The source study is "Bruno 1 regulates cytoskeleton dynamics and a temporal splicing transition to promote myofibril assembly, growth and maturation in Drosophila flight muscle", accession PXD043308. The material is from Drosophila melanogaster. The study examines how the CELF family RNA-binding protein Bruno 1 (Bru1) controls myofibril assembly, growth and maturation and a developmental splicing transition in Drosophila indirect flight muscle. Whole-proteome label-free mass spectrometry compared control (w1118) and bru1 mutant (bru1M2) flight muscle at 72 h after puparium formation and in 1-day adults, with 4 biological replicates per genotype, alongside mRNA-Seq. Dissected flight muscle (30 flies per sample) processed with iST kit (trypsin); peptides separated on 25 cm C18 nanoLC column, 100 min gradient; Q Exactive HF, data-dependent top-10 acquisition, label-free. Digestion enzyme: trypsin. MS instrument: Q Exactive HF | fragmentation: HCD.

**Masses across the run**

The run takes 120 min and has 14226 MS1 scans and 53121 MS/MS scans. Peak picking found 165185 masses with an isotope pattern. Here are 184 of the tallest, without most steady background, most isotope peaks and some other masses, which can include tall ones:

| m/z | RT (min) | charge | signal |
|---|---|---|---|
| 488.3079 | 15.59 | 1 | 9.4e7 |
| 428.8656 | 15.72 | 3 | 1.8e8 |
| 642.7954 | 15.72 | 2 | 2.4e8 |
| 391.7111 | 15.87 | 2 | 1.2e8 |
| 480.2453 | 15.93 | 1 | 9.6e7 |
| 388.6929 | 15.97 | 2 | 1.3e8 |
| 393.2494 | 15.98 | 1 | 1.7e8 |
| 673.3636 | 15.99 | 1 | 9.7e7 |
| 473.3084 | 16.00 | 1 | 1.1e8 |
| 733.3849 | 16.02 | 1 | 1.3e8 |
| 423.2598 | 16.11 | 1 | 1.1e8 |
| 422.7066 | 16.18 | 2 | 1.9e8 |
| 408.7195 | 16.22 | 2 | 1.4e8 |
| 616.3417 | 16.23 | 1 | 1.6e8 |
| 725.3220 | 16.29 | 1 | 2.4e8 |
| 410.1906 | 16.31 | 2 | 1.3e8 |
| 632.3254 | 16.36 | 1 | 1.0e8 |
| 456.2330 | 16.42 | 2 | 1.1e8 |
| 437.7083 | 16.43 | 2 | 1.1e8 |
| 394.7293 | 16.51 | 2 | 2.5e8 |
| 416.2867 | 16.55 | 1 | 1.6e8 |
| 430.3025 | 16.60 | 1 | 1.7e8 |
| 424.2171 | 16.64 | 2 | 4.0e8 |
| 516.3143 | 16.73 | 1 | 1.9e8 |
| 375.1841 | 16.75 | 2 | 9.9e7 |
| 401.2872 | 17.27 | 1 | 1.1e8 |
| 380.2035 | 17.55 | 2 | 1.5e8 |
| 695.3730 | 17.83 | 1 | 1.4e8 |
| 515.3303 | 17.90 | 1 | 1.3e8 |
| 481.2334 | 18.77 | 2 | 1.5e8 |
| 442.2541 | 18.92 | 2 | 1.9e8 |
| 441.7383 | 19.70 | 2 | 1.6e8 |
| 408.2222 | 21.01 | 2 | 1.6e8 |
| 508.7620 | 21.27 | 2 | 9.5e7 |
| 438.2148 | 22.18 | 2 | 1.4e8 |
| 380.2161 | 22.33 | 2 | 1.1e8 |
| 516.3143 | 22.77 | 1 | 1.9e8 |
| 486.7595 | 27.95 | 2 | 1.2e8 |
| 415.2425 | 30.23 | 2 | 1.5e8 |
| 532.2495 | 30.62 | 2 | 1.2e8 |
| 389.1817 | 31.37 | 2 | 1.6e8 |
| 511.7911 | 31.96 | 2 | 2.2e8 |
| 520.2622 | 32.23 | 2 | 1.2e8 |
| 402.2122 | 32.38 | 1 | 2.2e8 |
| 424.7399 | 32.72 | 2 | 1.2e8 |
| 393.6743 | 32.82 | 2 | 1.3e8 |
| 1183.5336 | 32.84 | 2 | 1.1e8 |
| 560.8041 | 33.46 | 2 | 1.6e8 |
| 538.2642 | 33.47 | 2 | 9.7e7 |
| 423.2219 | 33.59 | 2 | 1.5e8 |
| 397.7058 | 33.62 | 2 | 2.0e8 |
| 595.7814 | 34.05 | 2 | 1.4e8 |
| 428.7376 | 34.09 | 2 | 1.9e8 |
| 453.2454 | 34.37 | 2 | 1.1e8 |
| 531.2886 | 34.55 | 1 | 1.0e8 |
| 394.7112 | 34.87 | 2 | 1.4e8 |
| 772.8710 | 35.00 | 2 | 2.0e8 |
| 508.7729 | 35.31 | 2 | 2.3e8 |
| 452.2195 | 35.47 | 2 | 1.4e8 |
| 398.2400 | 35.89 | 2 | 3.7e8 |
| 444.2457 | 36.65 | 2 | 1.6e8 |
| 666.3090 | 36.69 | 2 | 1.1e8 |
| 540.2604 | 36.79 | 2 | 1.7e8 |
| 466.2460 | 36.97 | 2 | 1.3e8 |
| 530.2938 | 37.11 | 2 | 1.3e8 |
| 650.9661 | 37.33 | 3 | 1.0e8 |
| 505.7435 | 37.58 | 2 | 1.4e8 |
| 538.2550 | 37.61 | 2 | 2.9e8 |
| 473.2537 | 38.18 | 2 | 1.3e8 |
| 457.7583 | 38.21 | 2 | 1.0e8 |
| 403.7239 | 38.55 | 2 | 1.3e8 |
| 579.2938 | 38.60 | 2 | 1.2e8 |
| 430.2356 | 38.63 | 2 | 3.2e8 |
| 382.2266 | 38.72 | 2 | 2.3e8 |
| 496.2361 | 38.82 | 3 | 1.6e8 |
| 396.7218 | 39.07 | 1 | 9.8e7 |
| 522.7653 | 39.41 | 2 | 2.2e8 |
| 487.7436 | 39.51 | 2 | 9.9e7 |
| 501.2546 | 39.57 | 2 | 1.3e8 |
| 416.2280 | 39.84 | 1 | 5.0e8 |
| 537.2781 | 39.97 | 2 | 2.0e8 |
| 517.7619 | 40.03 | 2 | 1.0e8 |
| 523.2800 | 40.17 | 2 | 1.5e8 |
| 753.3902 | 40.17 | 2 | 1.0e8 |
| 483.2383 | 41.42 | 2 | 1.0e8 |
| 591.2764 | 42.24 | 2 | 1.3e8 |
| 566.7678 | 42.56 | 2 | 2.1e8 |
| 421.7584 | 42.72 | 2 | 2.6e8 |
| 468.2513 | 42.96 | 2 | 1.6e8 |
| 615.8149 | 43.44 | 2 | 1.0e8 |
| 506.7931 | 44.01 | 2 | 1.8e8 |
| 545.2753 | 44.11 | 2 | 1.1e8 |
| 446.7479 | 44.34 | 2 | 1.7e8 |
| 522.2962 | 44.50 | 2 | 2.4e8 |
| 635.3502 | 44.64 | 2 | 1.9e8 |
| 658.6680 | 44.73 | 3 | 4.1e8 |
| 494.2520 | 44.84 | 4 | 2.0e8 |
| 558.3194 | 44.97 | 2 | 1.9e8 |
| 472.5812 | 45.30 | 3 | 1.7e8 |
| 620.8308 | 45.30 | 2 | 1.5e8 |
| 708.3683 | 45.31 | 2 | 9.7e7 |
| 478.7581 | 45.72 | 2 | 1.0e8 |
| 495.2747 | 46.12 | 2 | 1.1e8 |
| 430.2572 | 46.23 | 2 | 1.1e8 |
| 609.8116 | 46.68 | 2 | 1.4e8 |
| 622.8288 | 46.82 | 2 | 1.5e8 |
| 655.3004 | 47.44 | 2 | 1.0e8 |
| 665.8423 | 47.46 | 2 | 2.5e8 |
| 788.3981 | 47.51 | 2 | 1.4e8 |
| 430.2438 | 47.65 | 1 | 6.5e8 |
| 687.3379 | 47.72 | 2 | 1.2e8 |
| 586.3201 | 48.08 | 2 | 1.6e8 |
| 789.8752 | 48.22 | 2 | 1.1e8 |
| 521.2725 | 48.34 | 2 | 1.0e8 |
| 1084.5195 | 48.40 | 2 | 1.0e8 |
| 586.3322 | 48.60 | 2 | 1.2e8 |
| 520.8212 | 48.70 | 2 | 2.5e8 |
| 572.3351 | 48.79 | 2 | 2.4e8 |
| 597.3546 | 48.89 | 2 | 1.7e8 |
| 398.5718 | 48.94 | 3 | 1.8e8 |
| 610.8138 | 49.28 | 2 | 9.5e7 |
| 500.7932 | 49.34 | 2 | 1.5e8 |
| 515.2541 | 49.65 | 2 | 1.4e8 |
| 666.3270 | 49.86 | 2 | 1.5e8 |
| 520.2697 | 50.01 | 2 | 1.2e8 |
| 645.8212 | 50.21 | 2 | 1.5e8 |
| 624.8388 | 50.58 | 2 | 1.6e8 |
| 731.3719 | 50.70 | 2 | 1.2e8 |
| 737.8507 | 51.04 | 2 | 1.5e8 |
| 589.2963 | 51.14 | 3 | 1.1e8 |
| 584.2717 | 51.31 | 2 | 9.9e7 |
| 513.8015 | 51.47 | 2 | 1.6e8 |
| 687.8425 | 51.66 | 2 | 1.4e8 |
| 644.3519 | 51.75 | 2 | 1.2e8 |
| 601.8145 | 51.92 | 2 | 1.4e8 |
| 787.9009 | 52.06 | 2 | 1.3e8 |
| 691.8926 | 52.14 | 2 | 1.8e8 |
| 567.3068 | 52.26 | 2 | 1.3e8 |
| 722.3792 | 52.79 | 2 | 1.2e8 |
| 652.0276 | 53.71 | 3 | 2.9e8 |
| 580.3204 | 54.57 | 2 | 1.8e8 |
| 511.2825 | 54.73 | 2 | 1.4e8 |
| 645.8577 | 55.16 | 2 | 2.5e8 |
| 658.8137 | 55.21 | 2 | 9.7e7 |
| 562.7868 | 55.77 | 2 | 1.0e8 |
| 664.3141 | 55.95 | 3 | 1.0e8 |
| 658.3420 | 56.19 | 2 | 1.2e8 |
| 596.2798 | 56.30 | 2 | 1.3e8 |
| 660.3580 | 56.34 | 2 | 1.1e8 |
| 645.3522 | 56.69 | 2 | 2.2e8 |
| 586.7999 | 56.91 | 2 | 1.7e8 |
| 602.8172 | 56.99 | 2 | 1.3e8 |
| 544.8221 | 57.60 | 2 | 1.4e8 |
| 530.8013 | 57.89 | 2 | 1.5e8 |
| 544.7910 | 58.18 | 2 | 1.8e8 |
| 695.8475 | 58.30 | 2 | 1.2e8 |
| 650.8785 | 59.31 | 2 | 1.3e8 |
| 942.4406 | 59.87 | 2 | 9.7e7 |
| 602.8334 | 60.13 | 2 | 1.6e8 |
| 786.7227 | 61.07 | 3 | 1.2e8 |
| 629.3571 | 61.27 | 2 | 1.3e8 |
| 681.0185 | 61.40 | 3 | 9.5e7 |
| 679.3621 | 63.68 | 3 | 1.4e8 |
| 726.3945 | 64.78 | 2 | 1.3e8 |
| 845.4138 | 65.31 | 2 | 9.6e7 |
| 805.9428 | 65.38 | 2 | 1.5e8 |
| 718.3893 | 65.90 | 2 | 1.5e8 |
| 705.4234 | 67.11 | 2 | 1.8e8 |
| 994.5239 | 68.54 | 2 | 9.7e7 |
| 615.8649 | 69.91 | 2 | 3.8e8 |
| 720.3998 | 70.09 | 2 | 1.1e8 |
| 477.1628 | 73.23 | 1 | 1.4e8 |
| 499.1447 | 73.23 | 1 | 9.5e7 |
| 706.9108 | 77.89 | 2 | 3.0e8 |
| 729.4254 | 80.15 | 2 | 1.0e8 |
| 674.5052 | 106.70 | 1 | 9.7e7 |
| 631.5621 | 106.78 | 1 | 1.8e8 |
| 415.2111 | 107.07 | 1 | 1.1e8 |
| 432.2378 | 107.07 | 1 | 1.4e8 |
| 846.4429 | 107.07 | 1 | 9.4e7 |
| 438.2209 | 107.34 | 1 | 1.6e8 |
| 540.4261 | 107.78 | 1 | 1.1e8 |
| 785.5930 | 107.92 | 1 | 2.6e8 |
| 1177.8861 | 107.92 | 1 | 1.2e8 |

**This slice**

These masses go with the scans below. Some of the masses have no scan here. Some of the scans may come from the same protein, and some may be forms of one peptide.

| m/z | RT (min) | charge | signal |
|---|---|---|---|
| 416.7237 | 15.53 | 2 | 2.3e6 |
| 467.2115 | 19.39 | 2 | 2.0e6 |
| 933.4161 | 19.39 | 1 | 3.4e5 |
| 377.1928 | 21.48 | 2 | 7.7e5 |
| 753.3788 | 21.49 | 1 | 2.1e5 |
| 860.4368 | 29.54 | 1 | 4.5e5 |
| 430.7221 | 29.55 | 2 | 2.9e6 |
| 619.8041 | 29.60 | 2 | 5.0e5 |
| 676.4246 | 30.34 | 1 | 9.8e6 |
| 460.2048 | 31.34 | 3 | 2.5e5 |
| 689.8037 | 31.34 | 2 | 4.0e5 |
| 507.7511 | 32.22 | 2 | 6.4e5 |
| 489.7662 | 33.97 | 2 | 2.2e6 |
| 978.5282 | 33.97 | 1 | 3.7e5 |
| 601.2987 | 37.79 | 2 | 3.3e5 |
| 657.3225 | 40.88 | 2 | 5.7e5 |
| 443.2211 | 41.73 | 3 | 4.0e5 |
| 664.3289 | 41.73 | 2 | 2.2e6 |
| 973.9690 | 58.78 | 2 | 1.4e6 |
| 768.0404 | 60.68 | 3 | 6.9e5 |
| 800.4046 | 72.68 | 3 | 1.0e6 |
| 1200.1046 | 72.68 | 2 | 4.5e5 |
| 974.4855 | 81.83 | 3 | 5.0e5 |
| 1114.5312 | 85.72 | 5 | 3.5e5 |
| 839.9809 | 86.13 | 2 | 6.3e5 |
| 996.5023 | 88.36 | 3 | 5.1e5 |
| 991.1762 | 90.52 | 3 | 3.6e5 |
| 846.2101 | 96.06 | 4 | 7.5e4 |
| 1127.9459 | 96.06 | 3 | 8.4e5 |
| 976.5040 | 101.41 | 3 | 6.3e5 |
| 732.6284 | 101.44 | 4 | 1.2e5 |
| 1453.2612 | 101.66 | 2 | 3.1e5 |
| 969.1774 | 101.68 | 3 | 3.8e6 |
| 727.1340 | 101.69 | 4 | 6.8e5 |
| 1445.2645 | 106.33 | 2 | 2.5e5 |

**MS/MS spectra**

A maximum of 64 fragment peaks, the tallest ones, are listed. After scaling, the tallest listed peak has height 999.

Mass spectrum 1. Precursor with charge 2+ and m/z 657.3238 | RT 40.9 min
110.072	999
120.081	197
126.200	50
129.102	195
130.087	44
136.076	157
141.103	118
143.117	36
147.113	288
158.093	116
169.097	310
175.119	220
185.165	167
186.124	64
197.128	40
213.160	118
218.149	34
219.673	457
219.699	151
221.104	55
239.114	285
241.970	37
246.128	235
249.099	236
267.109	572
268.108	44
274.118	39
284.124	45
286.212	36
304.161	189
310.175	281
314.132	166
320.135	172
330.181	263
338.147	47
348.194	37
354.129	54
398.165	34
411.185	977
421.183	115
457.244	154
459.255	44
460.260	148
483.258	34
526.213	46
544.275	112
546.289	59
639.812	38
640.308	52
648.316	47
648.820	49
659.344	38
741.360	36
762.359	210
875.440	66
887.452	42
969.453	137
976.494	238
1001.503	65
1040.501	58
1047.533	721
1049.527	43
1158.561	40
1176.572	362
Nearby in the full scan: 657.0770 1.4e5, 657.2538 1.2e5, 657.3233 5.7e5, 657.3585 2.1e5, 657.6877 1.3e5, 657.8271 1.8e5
Interpretation: HEATISELEER (99%)
Source protein: a variant or close relative of Myosin heavy chain, non-muscle (zip, Q99323)
Fragment assignments: imm H (110.07), y1-NH3 (158.09), y1 (175.12), a2 (239.11), b2-H2O (249.10), b2 (267.11), y2 (304.16), b3-H2O (320.14), b3 (338.15), b4-H2O (421.18), y4 (546.29), parent-H2O++ (648.32), parent-H2O++ M+1 (648.82), y6 (762.36), y7 (875.44), y8 (976.49), y9 (1047.53), y10-H2O (1158.56), y10 (1176.57)

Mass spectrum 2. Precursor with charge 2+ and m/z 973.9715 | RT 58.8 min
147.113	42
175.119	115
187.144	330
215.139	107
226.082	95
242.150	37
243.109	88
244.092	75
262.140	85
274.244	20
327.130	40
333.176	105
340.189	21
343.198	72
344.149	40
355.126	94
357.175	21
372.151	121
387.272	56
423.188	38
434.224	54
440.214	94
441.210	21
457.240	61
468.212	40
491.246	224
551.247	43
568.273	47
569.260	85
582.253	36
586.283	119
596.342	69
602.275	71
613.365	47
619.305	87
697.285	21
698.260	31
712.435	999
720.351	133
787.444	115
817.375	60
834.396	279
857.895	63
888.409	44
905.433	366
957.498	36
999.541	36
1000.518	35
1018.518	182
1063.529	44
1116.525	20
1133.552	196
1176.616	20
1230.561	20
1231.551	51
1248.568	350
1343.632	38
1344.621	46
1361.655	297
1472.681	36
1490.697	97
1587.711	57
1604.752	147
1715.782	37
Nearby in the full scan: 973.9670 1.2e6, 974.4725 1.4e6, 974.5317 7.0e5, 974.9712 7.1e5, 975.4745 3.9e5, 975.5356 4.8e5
Interpretation: TLQNELDDLANTQGTADK (99%)
Source protein: Myosin heavy chain, non-muscle (zip, Q99323)
Fragment assignments: y1 (147.11), a2 (187.14), b2 (215.14), internal NE-H2O (226.08), internal LQ (242.15), internal QN (243.11), internal NE (244.09), y2 (262.14), y3 (333.18), b3 (343.20), internal NEL (357.18), internal QNE (372.15), y4 (434.22), b4-NH3 (440.21), b4 (457.24), y5 (491.25), b5-H2O (568.27), b5-NH3 (569.26), b5 (586.28), y6-NH3 (602.28), y6 (619.31), y7 (720.35), y8-NH3 (817.38), y8 (834.40), y16-H2O++ (857.90), y9-NH3 (888.41), y9 (905.43), y10 (1018.52), y11-NH3 (1116.53), y11 (1133.55), y12-H2O (1230.56), y12-NH3 (1231.55), y12 (1248.57), y13-H2O (1343.63), y13-NH3 (1344.62), y13 (1361.66), y14-H2O (1472.68), y14 (1490.70), y15-NH3 (1587.71), y15 (1604.75), y16-NH3 (1715.78)

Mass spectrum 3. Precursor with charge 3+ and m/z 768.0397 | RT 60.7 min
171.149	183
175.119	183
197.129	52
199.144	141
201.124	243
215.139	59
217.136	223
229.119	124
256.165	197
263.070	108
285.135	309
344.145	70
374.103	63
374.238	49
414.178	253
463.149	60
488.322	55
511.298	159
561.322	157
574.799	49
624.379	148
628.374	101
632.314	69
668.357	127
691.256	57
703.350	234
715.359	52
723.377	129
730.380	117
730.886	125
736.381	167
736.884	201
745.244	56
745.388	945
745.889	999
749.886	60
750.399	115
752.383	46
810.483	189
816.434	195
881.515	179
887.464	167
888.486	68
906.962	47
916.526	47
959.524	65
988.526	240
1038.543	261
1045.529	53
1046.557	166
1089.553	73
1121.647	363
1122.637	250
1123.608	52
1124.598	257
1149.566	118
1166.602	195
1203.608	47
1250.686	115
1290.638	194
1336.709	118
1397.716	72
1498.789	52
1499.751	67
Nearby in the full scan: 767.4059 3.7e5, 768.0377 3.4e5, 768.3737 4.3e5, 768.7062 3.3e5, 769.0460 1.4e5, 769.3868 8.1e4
Interpretation: VEDM(ox)AELTC(cam)LNEASVLHNIK (99%)
Source protein: Myosin heavy chain, non-muscle (zip, Q99323)
Fragment assignments: a2 (201.12), b2 (229.12), b3 (344.15), y3 (374.24), y4 (511.30), y5 (624.38), b6 (691.26), y13++ (749.89), y7 (810.48), y8 (881.52), y10 (1124.60), y12 (1397.72)

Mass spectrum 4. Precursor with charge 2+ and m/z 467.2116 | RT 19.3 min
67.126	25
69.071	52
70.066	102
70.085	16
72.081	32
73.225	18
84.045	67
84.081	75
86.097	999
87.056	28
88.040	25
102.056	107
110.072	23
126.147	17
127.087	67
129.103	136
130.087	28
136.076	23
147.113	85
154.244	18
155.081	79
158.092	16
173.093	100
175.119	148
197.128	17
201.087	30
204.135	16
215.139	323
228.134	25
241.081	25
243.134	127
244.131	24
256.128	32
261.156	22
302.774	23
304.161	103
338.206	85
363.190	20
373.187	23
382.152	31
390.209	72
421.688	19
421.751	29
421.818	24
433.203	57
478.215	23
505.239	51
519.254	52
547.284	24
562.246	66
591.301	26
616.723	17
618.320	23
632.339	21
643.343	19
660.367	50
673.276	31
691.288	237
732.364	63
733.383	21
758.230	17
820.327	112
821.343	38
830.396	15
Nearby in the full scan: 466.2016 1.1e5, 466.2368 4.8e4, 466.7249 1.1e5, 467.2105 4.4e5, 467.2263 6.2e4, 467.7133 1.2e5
Interpretation: IEEEEER (98%)
Source protein: Myosin heavy chain, non-muscle (zip, Q99323) (or a close relative)
Fragment assignments: imm E-H2O (84.05), imm L/I (86.10), imm E (102.06), y1-NH3 (158.09), y1 (175.12), a2 (215.14), b2 (243.13), y2 (304.16), y3 (433.20), y4 (562.25), y5-H2O (673.28), y5 (691.29), y6 (820.33)

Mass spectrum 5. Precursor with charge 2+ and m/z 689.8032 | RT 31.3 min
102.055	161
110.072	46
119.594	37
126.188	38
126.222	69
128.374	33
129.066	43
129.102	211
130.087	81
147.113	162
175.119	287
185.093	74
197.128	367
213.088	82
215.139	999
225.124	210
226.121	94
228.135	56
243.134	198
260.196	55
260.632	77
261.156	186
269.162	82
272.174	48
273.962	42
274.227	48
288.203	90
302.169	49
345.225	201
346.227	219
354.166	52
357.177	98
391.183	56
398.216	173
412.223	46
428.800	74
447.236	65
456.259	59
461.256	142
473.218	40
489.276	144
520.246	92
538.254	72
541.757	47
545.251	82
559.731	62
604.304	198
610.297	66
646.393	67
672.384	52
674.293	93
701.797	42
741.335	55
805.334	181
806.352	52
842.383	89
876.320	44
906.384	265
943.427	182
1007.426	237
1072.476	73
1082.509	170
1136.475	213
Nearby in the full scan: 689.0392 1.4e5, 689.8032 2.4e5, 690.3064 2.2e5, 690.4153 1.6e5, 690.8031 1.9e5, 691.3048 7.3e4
Interpretation: EIETTMEM(ox)HNK (99%)
Source protein: Myosin heavy chain, non-muscle (zip, Q99323)
Fragment assignments: a1 (102.06), imm H (110.07), y1-H2O (129.10), y1-NH3 (130.09), y1 (147.11), a2 (215.14), b2-H2O (225.12), b2 (243.13), y2 (261.16), b3-H2O (354.17), y3 (398.22), y4 (545.25), b9++ (559.73), y5-CH4SO (610.30), y5 (674.29), y6-CH4SO (741.34), y6 (805.33), y7-CH4SO (842.38), y7 (906.38), y8-CH4SO (943.43), y8 (1007.43), y9-CH4SO (1072.48), y9 (1136.48)

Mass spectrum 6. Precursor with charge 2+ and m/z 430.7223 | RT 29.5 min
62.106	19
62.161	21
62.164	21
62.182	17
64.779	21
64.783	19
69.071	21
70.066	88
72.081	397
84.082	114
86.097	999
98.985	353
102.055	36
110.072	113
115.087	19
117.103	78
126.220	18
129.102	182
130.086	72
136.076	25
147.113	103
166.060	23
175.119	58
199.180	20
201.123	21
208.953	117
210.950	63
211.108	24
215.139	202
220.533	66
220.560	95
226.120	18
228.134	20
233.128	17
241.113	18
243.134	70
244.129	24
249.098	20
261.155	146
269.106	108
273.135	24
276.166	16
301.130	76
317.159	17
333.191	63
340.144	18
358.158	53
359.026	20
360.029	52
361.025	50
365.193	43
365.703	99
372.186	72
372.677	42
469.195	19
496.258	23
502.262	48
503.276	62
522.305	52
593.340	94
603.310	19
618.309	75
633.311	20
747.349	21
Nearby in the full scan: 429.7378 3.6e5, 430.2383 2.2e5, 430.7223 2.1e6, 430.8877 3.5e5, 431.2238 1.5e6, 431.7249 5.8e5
Interpretation: IEDLENK (98%)
Source protein: Myosin heavy chain, non-muscle (zip, Q99323)
Fragment assignments: imm K-NH3 (84.08), imm L/I (86.10), imm E (102.06), y1-H2O (129.10), y1-NH3 (130.09), y1 (147.11), a2 (215.14), b2 (243.13), y2-NH3 (244.13), y2 (261.16), b3-H2O (340.14), b3 (358.16), y3-H2O (372.19), y4 (503.28), y5 (618.31), y6 (747.35)

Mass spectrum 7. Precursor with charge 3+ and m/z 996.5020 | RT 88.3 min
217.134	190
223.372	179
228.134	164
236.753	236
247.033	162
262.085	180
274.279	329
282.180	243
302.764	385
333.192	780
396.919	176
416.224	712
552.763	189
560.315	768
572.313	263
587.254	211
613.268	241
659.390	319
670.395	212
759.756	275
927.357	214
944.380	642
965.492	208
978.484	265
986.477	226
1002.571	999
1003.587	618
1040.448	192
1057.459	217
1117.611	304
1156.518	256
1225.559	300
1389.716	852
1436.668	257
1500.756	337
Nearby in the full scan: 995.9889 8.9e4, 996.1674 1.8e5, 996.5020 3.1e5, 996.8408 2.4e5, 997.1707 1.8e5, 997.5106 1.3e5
Interpretation: NM(ox)DPLNENIVSLLQGSQDPFVVNIWK isolated at M+1 (75%) / NM(ox)DPLNENIVSLLQ(deam)GSQDPFVVNIWK (10%)
The 1 Da shift has two readings: isotope or deamidation.
Source protein: Myosin heavy chain, non-muscle (zip, Q99323)
Fragment assignments, taking the likeliest candidate: internal LN (228.13), b2 (262.09), y2 (333.19), y4 (560.32), b5 (587.25), y5 (659.39), internal PFVVNI (670.40), b8-NH3 (927.36), b8 (944.38), y8 (1002.57), b9-NH3 (1040.45), b9 (1057.46), y9 (1117.61), b10 (1156.52), b11-H2O (1225.56), y12 (1389.72), y13-NH3 (1500.76)

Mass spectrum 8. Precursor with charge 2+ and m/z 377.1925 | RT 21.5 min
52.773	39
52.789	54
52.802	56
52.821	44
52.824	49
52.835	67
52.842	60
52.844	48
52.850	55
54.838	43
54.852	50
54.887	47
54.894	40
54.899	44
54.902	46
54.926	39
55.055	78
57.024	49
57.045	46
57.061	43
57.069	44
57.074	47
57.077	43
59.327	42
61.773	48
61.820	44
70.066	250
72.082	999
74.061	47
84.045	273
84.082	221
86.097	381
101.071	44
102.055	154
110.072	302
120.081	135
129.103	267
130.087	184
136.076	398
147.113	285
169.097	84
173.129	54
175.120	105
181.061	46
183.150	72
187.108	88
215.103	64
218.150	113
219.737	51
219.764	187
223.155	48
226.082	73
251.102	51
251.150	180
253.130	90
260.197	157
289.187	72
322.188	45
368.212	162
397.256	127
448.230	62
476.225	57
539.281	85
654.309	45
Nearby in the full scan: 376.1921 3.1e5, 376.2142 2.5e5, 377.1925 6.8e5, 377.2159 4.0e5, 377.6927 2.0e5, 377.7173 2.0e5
Interpretation: VDYSAAK (98%)
Source protein: Myosin heavy chain, non-muscle (zip, Q99323)
Fragment assignments: imm V (72.08), imm K-NH3 (84.08), y1-H2O (129.10), y1-NH3 (130.09), imm Y (136.08), y1 (147.11), a2 (187.11), b2 (215.10), y2 (218.15), y3 (289.19), y5 (539.28), y6 (654.31)

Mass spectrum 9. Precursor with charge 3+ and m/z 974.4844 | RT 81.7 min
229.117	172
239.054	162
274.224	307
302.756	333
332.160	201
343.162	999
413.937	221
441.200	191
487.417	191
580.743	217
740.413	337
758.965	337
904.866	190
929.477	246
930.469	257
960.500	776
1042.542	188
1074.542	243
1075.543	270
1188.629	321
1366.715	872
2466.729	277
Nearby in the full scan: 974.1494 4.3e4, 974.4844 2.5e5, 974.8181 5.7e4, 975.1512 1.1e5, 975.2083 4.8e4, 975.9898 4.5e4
Interpretation: LNDLVDESDPDLDLPNIIHAFQAAER isolated at M+1 (60%)
Source protein: Inositol oxygenase (Miox, Q9VTU9), if the peptide is right
Fragment assignments: internal DL (229.12), b3 (343.16), internal DPDL (441.20), y13++ (740.41), y8 (929.48), y17++ (960.50), y9 (1042.54), y12 (1366.72)

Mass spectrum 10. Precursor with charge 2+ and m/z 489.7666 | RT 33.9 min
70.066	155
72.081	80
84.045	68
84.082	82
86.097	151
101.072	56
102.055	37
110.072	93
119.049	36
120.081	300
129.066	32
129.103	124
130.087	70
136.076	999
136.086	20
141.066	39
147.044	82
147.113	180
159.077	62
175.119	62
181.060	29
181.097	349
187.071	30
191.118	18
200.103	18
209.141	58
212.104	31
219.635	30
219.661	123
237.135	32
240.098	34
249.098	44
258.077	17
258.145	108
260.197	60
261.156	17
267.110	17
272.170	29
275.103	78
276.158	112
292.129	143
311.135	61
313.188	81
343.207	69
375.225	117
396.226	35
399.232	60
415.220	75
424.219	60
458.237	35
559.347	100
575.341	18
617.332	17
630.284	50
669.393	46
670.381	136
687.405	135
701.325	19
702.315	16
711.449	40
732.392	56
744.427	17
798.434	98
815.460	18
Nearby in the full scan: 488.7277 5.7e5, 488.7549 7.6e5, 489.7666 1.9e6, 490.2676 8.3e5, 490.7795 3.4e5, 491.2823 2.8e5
Interpretation: YQQALVEK (99%)
Source protein: Myosin heavy chain, non-muscle (zip, Q99323)
Fragment assignments: imm V (72.08), imm E-H2O (84.05), imm K-NH3 (84.08), imm L/I (86.10), imm Q (101.07), imm E (102.06), y1-H2O (129.10), y1-NH3 (130.09), imm Y (136.08), y1 (147.11), internal QA (200.10), y2-H2O (258.15), b2-NH3 (275.10), y2 (276.16), b2 (292.13), internal QAL (313.19), y3 (375.23), y7-H2O++ (399.23), y5 (559.35), y6-H2O (669.39), y6-NH3 (670.38), y6 (687.41), y7-NH3 (798.43), y7 (815.46)

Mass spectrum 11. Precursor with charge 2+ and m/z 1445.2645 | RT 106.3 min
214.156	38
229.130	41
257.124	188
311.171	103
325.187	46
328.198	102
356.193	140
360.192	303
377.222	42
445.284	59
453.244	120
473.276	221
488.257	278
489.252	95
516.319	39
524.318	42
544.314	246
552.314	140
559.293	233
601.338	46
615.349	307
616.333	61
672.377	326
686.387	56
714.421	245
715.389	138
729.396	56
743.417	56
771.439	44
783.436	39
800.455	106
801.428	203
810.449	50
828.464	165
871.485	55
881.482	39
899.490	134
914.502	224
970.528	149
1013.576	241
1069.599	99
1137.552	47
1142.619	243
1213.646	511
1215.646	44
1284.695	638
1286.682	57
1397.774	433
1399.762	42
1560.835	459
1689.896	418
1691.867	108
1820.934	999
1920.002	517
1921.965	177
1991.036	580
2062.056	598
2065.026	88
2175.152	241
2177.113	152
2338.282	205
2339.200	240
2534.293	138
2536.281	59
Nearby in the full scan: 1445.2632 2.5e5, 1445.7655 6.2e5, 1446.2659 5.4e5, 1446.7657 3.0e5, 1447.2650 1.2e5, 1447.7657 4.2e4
Interpretation: VGAGAPVYLAAVMEYLAAEVLELAGNAAR (99%)
Source protein: Histone H2A (His2A, P84051)
Fragment assignments: y2-NH3 (229.13), internal NAA (257.12), internal GAPV (325.19), a5 (328.20), b5 (356.19), internal PVY (360.19), b6 (453.24), internal PVYL (473.28), y5 (488.26), a7 (524.32), internal PVYLA (544.31), b7 (552.31), y6 (559.29), internal PVYLAA (615.35), y7 (672.38), b8 (715.39), y8 (801.43), b9-H2O (810.45), b9 (828.46), b10-H2O (881.48), b10 (899.49), y9 (914.50), b11 (970.53), y10 (1013.58), b12 (1069.60), y11 (1142.62), y12 (1213.65), y13 (1284.70), y14 (1397.77), y15 (1560.84), y16 (1689.90), y17 (1820.93), y18 (1920.00), y19 (1991.04), y20 (2062.06), y21 (2175.15), y24 (2534.29)

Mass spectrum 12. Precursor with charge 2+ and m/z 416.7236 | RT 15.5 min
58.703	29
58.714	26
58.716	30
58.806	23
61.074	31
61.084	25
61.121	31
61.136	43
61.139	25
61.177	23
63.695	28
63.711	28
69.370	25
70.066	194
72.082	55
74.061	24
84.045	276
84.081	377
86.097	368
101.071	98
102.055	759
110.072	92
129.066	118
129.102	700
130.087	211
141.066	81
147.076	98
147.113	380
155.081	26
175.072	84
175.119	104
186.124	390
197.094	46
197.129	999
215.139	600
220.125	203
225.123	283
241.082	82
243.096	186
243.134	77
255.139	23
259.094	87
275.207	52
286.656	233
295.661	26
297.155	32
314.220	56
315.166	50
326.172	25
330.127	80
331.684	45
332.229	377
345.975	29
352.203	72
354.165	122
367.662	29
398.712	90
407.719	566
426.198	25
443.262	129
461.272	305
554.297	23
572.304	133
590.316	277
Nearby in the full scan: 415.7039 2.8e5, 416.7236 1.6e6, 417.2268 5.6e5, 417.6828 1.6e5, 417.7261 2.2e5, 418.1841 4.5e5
Interpretation: ELEEGKK (99%)
Source protein: Myosin heavy chain, non-muscle (zip, Q99323)
Fragment assignments: imm E-H2O (84.05), imm K-NH3 (84.08), imm L/I (86.10), a1 (102.06), y1-H2O (129.10), y1-NH3 (130.09), y1 (147.11), internal GK (186.12), a2 (215.14), b2-H2O (225.12), internal EE-H2O (241.08), b2 (243.13), internal EE (259.09), y2 (275.21), y5-H2O++ (286.66), y5++ (295.66), internal EGK-H2O (297.16), y3-H2O (314.22), internal EGK (315.17), y3 (332.23), y6++ (352.20), b3-H2O (354.17), parent-H2O++ (407.72), y4-H2O (443.26), y4 (461.27), y5-H2O (572.30), y5 (590.32)

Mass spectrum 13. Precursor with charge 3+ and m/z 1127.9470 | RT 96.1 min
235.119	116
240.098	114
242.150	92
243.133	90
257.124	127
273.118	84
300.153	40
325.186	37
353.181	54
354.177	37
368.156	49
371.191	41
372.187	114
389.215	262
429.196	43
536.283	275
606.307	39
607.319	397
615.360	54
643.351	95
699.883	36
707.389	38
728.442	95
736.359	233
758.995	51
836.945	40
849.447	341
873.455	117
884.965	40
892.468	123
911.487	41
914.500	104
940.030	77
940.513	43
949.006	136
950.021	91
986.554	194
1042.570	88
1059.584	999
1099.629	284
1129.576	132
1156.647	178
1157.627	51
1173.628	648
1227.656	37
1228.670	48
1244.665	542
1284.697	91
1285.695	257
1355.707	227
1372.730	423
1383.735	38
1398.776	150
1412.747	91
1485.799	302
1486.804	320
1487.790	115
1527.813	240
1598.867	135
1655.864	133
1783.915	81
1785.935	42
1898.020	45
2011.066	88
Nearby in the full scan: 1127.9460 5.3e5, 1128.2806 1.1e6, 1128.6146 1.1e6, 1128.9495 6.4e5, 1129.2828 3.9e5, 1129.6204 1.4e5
Interpretation: GSGAVPHPAVLIGELEQQLLQANPILEAFGNAK (99%)
Source protein: a variant or close relative of Myosin heavy chain, non-muscle (zip, Q99323)
Fragment assignments: internal PH (235.12), internal QL (242.15), internal EL (243.13), internal QQ (257.12), b4 (273.12), internal IGE (300.15), internal NPI (325.19), internal LEQ-H2O (353.18), b5-H2O (354.18), internal LEQ (371.19), b5 (372.19), y4 (389.22), internal GELE (429.20), y5 (536.28), b7 (606.31), y6 (607.32), internal PHPAVL (615.36), b14++ (643.35), b15++ (699.88), y7 (736.36), y8 (849.45), b10 (873.46), b18++ (892.47), b19-NH3++ (940.51), b19++ (949.01), b11 (986.55), y10-NH3 (1042.57), y10 (1059.58), b12 (1099.63), b13 (1156.65), y11 (1173.63), y12-NH3 (1227.66), y12-NH3 M+1 (1228.67), y12 (1244.67), b14 (1285.70), y13-NH3 (1355.71), y13 (1372.73), b15 (1398.78), y14 (1485.80), y14 M+1 (1486.80), b16 (1527.81), y15 (1598.87), b17 (1655.86), b18 (1783.92)

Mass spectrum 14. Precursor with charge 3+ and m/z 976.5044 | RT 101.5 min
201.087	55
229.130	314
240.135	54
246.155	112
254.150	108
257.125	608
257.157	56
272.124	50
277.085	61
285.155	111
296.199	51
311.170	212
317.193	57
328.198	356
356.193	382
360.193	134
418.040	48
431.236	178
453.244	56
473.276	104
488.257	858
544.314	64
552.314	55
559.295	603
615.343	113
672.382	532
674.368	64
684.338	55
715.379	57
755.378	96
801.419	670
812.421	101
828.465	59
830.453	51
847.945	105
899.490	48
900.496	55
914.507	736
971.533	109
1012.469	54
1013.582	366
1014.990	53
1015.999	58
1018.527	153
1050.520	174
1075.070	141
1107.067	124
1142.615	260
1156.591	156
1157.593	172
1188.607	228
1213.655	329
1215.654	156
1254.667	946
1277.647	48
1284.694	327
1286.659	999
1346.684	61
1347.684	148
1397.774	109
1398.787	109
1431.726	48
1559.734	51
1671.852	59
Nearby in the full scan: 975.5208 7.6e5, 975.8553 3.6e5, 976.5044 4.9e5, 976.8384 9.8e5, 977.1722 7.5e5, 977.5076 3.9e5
Relative to scan 11, this peptide measures about 37.98 Da heavier. Recurring here: scan 11's y7, y8, y9, y10, y11, y12, y13 and y14.
Interpretation: VGAGAPVYLAAVM(ox)EYLAAEVLELAGNAAR plus a sodium ion in place of a proton (+21.982 Da), site not determined (90%)
Source protein: Histone H2A (His2A, P84051)
Fragment assignments: internal AE (201.09), y2-NH3 (229.13), y2 (246.16), internal NAA (257.13), internal AAE (272.12), b4 (285.16), y3 (317.19), a5 (328.20), b5 (356.19), internal PVY (360.19), y4 (431.24), b6 (453.24), internal PVYL (473.28), y5 (488.26), internal PVYLA (544.31), b7 (552.31), y6 (559.30), y7 (672.38), b8 (715.38), y8 (801.42), b9 (828.47), b10 (899.49), b10 M+1 (900.50), y9 (914.51), y10 (1013.58), y20-CH4SO++ (1018.53), y20++ (1050.52), y21-CH4SO++ (1075.07), y21++ (1107.07), y11 (1142.62), y22++ (1188.61), y12 (1213.66), y24-CH4SO++ (1254.67), y24-H2O++ (1277.65), y13 (1284.69), y24++ (1286.66), y14 (1397.77), y14 M+1 (1398.79)

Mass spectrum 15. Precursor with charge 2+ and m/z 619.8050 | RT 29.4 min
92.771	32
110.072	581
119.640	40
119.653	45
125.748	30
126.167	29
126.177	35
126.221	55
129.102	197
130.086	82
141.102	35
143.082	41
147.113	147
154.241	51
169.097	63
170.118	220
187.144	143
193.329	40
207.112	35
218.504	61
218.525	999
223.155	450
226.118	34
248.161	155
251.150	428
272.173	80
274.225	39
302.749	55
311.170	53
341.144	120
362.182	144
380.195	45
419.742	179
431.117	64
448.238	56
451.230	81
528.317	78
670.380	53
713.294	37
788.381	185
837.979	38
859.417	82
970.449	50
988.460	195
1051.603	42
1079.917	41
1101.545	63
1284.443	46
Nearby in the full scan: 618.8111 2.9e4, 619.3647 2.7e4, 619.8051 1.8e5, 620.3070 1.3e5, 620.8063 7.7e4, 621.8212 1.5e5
Interpretation: HLEAPQDAETK (99%)
Source protein: Inositol oxygenase (Miox, Q9VTU9)
Fragment assignments: imm H (110.07), y1-H2O (129.10), y1-NH3 (130.09), internal AP-CO (141.10), y1 (147.11), internal AP (169.10), a2 (223.16), internal PQ (226.12), y2 (248.16), b2 (251.15), internal PQD (341.14), b3-H2O (362.18), b3 (380.20), y4 (448.24), b4 (451.23), y7 (788.38), y8 (859.42), y9-H2O (970.45), y9 (988.46), y10 (1101.55)

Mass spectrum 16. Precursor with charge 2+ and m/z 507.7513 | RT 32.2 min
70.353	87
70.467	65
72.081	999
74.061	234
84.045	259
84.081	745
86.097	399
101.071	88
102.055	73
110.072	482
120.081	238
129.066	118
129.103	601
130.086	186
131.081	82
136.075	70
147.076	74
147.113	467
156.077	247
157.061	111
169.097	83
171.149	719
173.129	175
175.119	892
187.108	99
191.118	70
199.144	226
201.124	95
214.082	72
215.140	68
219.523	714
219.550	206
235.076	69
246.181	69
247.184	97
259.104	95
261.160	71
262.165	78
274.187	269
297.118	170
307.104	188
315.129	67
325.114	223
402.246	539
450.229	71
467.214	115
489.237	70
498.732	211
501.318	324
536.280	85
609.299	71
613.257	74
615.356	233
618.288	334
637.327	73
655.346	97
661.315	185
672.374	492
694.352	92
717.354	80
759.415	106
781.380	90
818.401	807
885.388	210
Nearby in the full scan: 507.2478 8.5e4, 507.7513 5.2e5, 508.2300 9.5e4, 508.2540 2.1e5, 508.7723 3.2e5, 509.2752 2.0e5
Interpretation: (pyro)-QGSSGNVQVR (99%)
Source protein: Translocon-associated protein subunit delta (Tapdelta, Q7KLX3)
Fragment assignments: imm V (72.08), a1 (84.05), imm Q (101.07), y1 (175.12), internal SGN (259.10), y2 (274.19), b4-H2O (325.11), y3 (402.25), y4 (501.32), b7 (613.26), y5 (615.36), y6-NH3 (655.35), y6 (672.37), y7 (759.42)

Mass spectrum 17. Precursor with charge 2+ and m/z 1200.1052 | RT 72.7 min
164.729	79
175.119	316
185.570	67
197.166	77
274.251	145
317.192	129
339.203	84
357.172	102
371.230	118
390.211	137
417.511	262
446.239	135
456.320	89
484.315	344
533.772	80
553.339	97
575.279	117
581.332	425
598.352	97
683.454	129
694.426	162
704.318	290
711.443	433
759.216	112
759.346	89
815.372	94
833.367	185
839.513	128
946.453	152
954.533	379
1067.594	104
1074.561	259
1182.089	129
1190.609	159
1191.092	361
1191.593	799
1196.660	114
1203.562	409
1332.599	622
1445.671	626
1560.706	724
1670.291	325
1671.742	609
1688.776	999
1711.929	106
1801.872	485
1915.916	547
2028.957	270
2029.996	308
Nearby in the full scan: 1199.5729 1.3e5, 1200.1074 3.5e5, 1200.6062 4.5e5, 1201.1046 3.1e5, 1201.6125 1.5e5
Interpretation: KLELNIQDLEEQLEEEEAAR (99%)
Source protein: Myosin heavy chain, non-muscle (zip, Q99323)
Fragment assignments: y1 (175.12), y3 (317.19), b3 (371.23), y4 (446.24), a4 (456.32), b4 (484.32), y5 (575.28), b5-NH3 (581.33), b5 (598.35), b6-NH3 (694.43), y6 (704.32), b6 (711.44), y7 (833.37), b7 (839.51), y8 (946.45), b8 (954.53), b9 (1067.59), parent-H2O++ (1191.09), parent-NH3++ (1191.59), b10 (1196.66), y10 (1203.56), y11 (1332.60), y12 (1445.67), y13 (1560.71), y14-NH3 (1671.74), y14 (1688.78), y15 (1801.87), y16 (1915.92), y17 (2028.96)

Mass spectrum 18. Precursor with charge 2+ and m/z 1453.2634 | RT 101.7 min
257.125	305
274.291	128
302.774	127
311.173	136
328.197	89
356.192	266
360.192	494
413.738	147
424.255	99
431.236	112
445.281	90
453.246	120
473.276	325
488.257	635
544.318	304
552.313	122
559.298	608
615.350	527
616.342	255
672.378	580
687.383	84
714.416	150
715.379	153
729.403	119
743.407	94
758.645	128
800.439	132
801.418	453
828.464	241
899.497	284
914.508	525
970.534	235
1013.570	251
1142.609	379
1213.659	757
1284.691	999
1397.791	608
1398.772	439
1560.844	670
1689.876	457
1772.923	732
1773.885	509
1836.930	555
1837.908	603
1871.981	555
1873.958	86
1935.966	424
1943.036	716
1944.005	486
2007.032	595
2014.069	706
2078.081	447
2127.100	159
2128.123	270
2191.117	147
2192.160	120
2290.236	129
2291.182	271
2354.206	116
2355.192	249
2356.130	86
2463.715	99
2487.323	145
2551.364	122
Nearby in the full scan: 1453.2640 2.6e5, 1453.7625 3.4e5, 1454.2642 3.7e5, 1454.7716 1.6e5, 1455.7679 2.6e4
Compared with scan 11, the neutral mass is about 16.00 Da heavier. Shared peaks include scan 11's y9, y10, y11, y12, y13, y14, y15 and y16. Moved by the same mass: that scan's y17 to 1836.93, y18 to 1935.97, y19 to 2007.03, y20 to 2078.08, y21 to 2191.12.
Interpretation: VGAGAPVYLAAVM(ox)EYLAAEVLELAGNAAR (99%)
Source protein: Histone H2A (His2A, P84051)
Fragment assignments: internal NAA (257.13), a5 (328.20), b5 (356.19), internal PVY (360.19), y4 (431.24), b6 (453.25), internal PVYL (473.28), y5 (488.26), b7 (552.31), y6 (559.30), internal PVYLAA (615.35), y7 (672.38), a8 (687.38), b8 (715.38), y8 (801.42), b9 (828.46), b10 (899.50), y9 (914.51), b11 (970.53), y10 (1013.57), y11 (1142.61), y12 (1213.66), y13 (1284.69), y14 (1397.79), y15 (1560.84), y16 (1689.88), y17-CH4SO (1772.92), y17 (1836.93), y18-CH4SO (1871.98), y18 (1935.97), y19-CH4SO (1943.04), y19 (2007.03), y20-CH4SO (2014.07), y20 (2078.08), y21 (2191.12), y22 (2354.21), y22 M+1 (2355.19)

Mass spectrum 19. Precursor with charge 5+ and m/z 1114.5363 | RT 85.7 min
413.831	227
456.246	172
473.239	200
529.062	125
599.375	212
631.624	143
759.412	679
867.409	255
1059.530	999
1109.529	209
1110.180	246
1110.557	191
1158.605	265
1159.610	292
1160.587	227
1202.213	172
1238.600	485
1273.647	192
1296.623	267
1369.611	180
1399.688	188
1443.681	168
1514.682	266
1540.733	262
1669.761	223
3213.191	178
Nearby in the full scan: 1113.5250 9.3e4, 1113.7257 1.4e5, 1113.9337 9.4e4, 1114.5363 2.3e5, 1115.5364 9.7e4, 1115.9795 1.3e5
Interpretation: unknown

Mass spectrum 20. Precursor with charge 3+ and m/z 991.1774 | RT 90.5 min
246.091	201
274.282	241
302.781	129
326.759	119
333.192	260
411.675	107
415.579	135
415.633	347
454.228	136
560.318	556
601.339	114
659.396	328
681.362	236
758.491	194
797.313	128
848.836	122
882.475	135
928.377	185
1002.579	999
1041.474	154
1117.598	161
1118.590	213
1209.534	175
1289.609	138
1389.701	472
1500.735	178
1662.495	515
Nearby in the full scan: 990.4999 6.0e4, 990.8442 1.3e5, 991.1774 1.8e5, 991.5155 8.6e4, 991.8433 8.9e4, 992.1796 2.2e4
Interpretation: NMDPLNENIVSLLQGSQDPFVVNIWK isolated at M+1 (90%)
Source protein: Myosin heavy chain, non-muscle (zip, Q99323)
Fragment assignments: b2 (246.09), y2 (333.19), internal PLNE (454.23), y4 (560.32), y5 (659.40), b7-NH3 (797.31), b8 (928.38), y8 (1002.58), b9 (1041.47), y9 (1117.60), b11-H2O (1209.53), y12 (1389.70), y13-NH3 (1500.74)

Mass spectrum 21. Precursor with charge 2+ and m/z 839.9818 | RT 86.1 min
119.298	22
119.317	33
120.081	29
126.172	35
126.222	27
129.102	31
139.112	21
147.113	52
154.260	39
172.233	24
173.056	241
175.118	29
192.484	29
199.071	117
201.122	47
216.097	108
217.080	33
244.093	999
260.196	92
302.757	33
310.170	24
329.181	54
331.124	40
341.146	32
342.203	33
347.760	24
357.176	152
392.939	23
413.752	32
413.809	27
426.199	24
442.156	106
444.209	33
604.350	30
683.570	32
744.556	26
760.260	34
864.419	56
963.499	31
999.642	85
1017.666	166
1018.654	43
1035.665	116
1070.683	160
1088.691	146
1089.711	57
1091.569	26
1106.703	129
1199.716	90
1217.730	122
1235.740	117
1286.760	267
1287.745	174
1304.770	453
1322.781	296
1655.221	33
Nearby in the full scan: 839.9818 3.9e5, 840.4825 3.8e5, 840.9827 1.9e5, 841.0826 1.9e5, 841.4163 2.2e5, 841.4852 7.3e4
Interpretation: unknown

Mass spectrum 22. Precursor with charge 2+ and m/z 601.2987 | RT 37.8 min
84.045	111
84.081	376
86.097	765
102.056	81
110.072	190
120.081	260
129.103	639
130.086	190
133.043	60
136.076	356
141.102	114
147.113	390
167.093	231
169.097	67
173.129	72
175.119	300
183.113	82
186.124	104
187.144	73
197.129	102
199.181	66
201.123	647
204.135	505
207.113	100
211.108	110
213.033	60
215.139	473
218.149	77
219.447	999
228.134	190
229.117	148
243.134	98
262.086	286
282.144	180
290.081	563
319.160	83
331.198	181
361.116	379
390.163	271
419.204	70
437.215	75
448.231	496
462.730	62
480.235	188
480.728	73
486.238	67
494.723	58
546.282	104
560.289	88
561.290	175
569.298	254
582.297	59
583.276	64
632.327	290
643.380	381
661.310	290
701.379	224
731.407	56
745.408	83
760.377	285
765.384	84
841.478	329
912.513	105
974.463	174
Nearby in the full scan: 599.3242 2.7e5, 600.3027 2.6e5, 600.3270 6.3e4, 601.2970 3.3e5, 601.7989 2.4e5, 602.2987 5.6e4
Interpretation: C(cam)EAPTPATGIGK (90%)
Source protein: Probable 2-oxoadipate dehydrogenase complex component E1 homolog (Oadh, Q9VA02)
Fragment assignments: imm E-H2O (84.05), imm K-NH3 (84.08), imm L/I (86.10), imm E (102.06), y1-H2O (129.10), y1-NH3 (130.09), a1 (133.04), y1 (147.11), y2-H2O (186.12), y2 (204.14), internal GIG (228.13), a2 (262.09), b2 (290.08), b3 (361.12), y7 (643.38), y9 (841.48), y10 (912.51)

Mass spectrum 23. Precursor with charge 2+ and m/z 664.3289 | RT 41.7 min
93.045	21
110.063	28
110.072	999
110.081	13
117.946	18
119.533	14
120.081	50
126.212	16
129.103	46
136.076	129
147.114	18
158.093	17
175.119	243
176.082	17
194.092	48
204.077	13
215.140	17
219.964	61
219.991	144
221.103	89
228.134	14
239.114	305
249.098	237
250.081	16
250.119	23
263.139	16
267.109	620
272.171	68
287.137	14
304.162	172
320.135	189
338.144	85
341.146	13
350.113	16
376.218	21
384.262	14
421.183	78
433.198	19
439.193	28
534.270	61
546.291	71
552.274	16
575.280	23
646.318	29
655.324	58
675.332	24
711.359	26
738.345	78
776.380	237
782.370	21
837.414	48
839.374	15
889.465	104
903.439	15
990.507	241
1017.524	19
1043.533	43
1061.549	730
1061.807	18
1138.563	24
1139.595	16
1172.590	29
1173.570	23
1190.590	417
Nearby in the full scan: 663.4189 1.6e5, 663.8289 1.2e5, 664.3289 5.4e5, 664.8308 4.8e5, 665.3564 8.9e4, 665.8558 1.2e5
Interpretation: HEATITELEER (99%)
Source protein: Myosin heavy chain, non-muscle (zip, Q99323)
Fragment assignments: imm H (110.07), y1-NH3 (158.09), y1 (175.12), internal TI (215.14), a2 (239.11), b2-H2O (249.10), b2 (267.11), y2-NH3 (287.14), y2 (304.16), b3-H2O (320.14), b3 (338.14), b4-H2O (421.18), b4 (439.19), b5-H2O (534.27), y4 (546.29), b5 (552.27), parent-H2O++ (655.32), y5 (675.33), y6 (776.38), b7 (782.37), y7 (889.47), y8 (990.51), y9-H2O (1043.53), y9 (1061.55), y10-H2O (1172.59), y10-NH3 (1173.57), y10 (1190.59)

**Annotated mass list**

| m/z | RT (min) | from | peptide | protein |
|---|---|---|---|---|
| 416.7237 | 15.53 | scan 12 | ELEEGKK | zip |
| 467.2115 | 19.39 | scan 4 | IEEEEER | zip (or a close relative) |
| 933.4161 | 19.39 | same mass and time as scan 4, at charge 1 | IEEEEER | zip (or a close relative) |
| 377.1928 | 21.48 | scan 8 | VDYSAAK | zip |
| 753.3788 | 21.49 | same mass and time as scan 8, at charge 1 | VDYSAAK | zip |
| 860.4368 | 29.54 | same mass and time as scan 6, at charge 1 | IEDLENK | zip |
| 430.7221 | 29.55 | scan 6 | IEDLENK | zip |
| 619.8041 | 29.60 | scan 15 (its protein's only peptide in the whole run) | HLEAPQDAETK | Miox (rests on one peptide) |
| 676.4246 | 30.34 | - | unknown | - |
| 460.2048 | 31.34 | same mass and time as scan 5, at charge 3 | EIETTMEM(ox)HNK | zip |
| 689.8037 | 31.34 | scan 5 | EIETTMEM(ox)HNK | zip |
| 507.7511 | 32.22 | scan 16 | (pyro)-QGSSGNVQVR | Tapdelta |
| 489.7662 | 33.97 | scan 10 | YQQALVEK | zip |
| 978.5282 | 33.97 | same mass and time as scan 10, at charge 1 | YQQALVEK | zip |
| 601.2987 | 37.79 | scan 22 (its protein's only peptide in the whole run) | C(cam)EAPTPATGIGK | Oadh (rests on one peptide) |
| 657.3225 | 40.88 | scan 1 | HEATISELEER | a variant or close relative of zip |
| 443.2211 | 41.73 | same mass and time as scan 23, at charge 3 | HEATITELEER | zip |
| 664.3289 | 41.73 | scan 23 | HEATITELEER | zip |
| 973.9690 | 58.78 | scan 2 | TLQNELDDLANTQGTADK | zip |
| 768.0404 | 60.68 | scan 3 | VEDM(ox)AELTC(cam)LNEASVLHNIK | zip |
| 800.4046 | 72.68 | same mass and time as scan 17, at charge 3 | KLELNIQDLEEQLEEEEAAR | zip |
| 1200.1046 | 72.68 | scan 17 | KLELNIQDLEEQLEEEEAAR | zip |
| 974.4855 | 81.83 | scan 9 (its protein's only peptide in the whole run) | LNDLVDESDPDLDLPNIIHAFQAAER isolated at M+1 (uncertain) | Miox, if the peptide is right (rests on one peptide) |
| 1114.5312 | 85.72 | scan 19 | unknown | - |
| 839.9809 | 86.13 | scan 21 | unknown | - |
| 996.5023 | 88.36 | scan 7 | NM(ox)DPLNENIVSLLQGSQDPFVVNIWK isolated at M+1 (uncertain) | zip |
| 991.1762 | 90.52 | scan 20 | NMDPLNENIVSLLQGSQDPFVVNIWK isolated at M+1 | zip |
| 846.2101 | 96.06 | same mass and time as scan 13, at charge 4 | GSGAVPHPAVLIGELEQQLLQANPILEAFGNAK | a variant or close relative of zip |
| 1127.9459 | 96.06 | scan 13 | GSGAVPHPAVLIGELEQQLLQANPILEAFGNAK | a variant or close relative of zip |
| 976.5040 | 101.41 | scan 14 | VGAGAPVYLAAVM(ox)EYLAAEVLELAGNAAR with a sodium ion in place of a proton (+21.982 Da); the site is not settled | His2A |
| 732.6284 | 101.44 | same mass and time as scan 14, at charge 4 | VGAGAPVYLAAVM(ox)EYLAAEVLELAGNAAR + a sodium ion in place of a proton (+21.982 Da) (site open) | His2A |
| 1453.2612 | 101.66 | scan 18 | VGAGAPVYLAAVM(ox)EYLAAEVLELAGNAAR | His2A |
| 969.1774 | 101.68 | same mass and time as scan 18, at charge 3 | VGAGAPVYLAAVM(ox)EYLAAEVLELAGNAAR | His2A |
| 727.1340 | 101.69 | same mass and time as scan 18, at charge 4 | VGAGAPVYLAAVM(ox)EYLAAEVLELAGNAAR | His2A |
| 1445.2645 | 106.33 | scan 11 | VGAGAPVYLAAVMEYLAAEVLELAGNAAR | His2A |

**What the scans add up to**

- Scans 1, 2, 3, 4, 5, 6, 7, 8, 10, 12, 13, 17, 20 and 23: 13 peptides of Myosin heavy chain, non-muscle (zip, Q99323) or of its close relatives.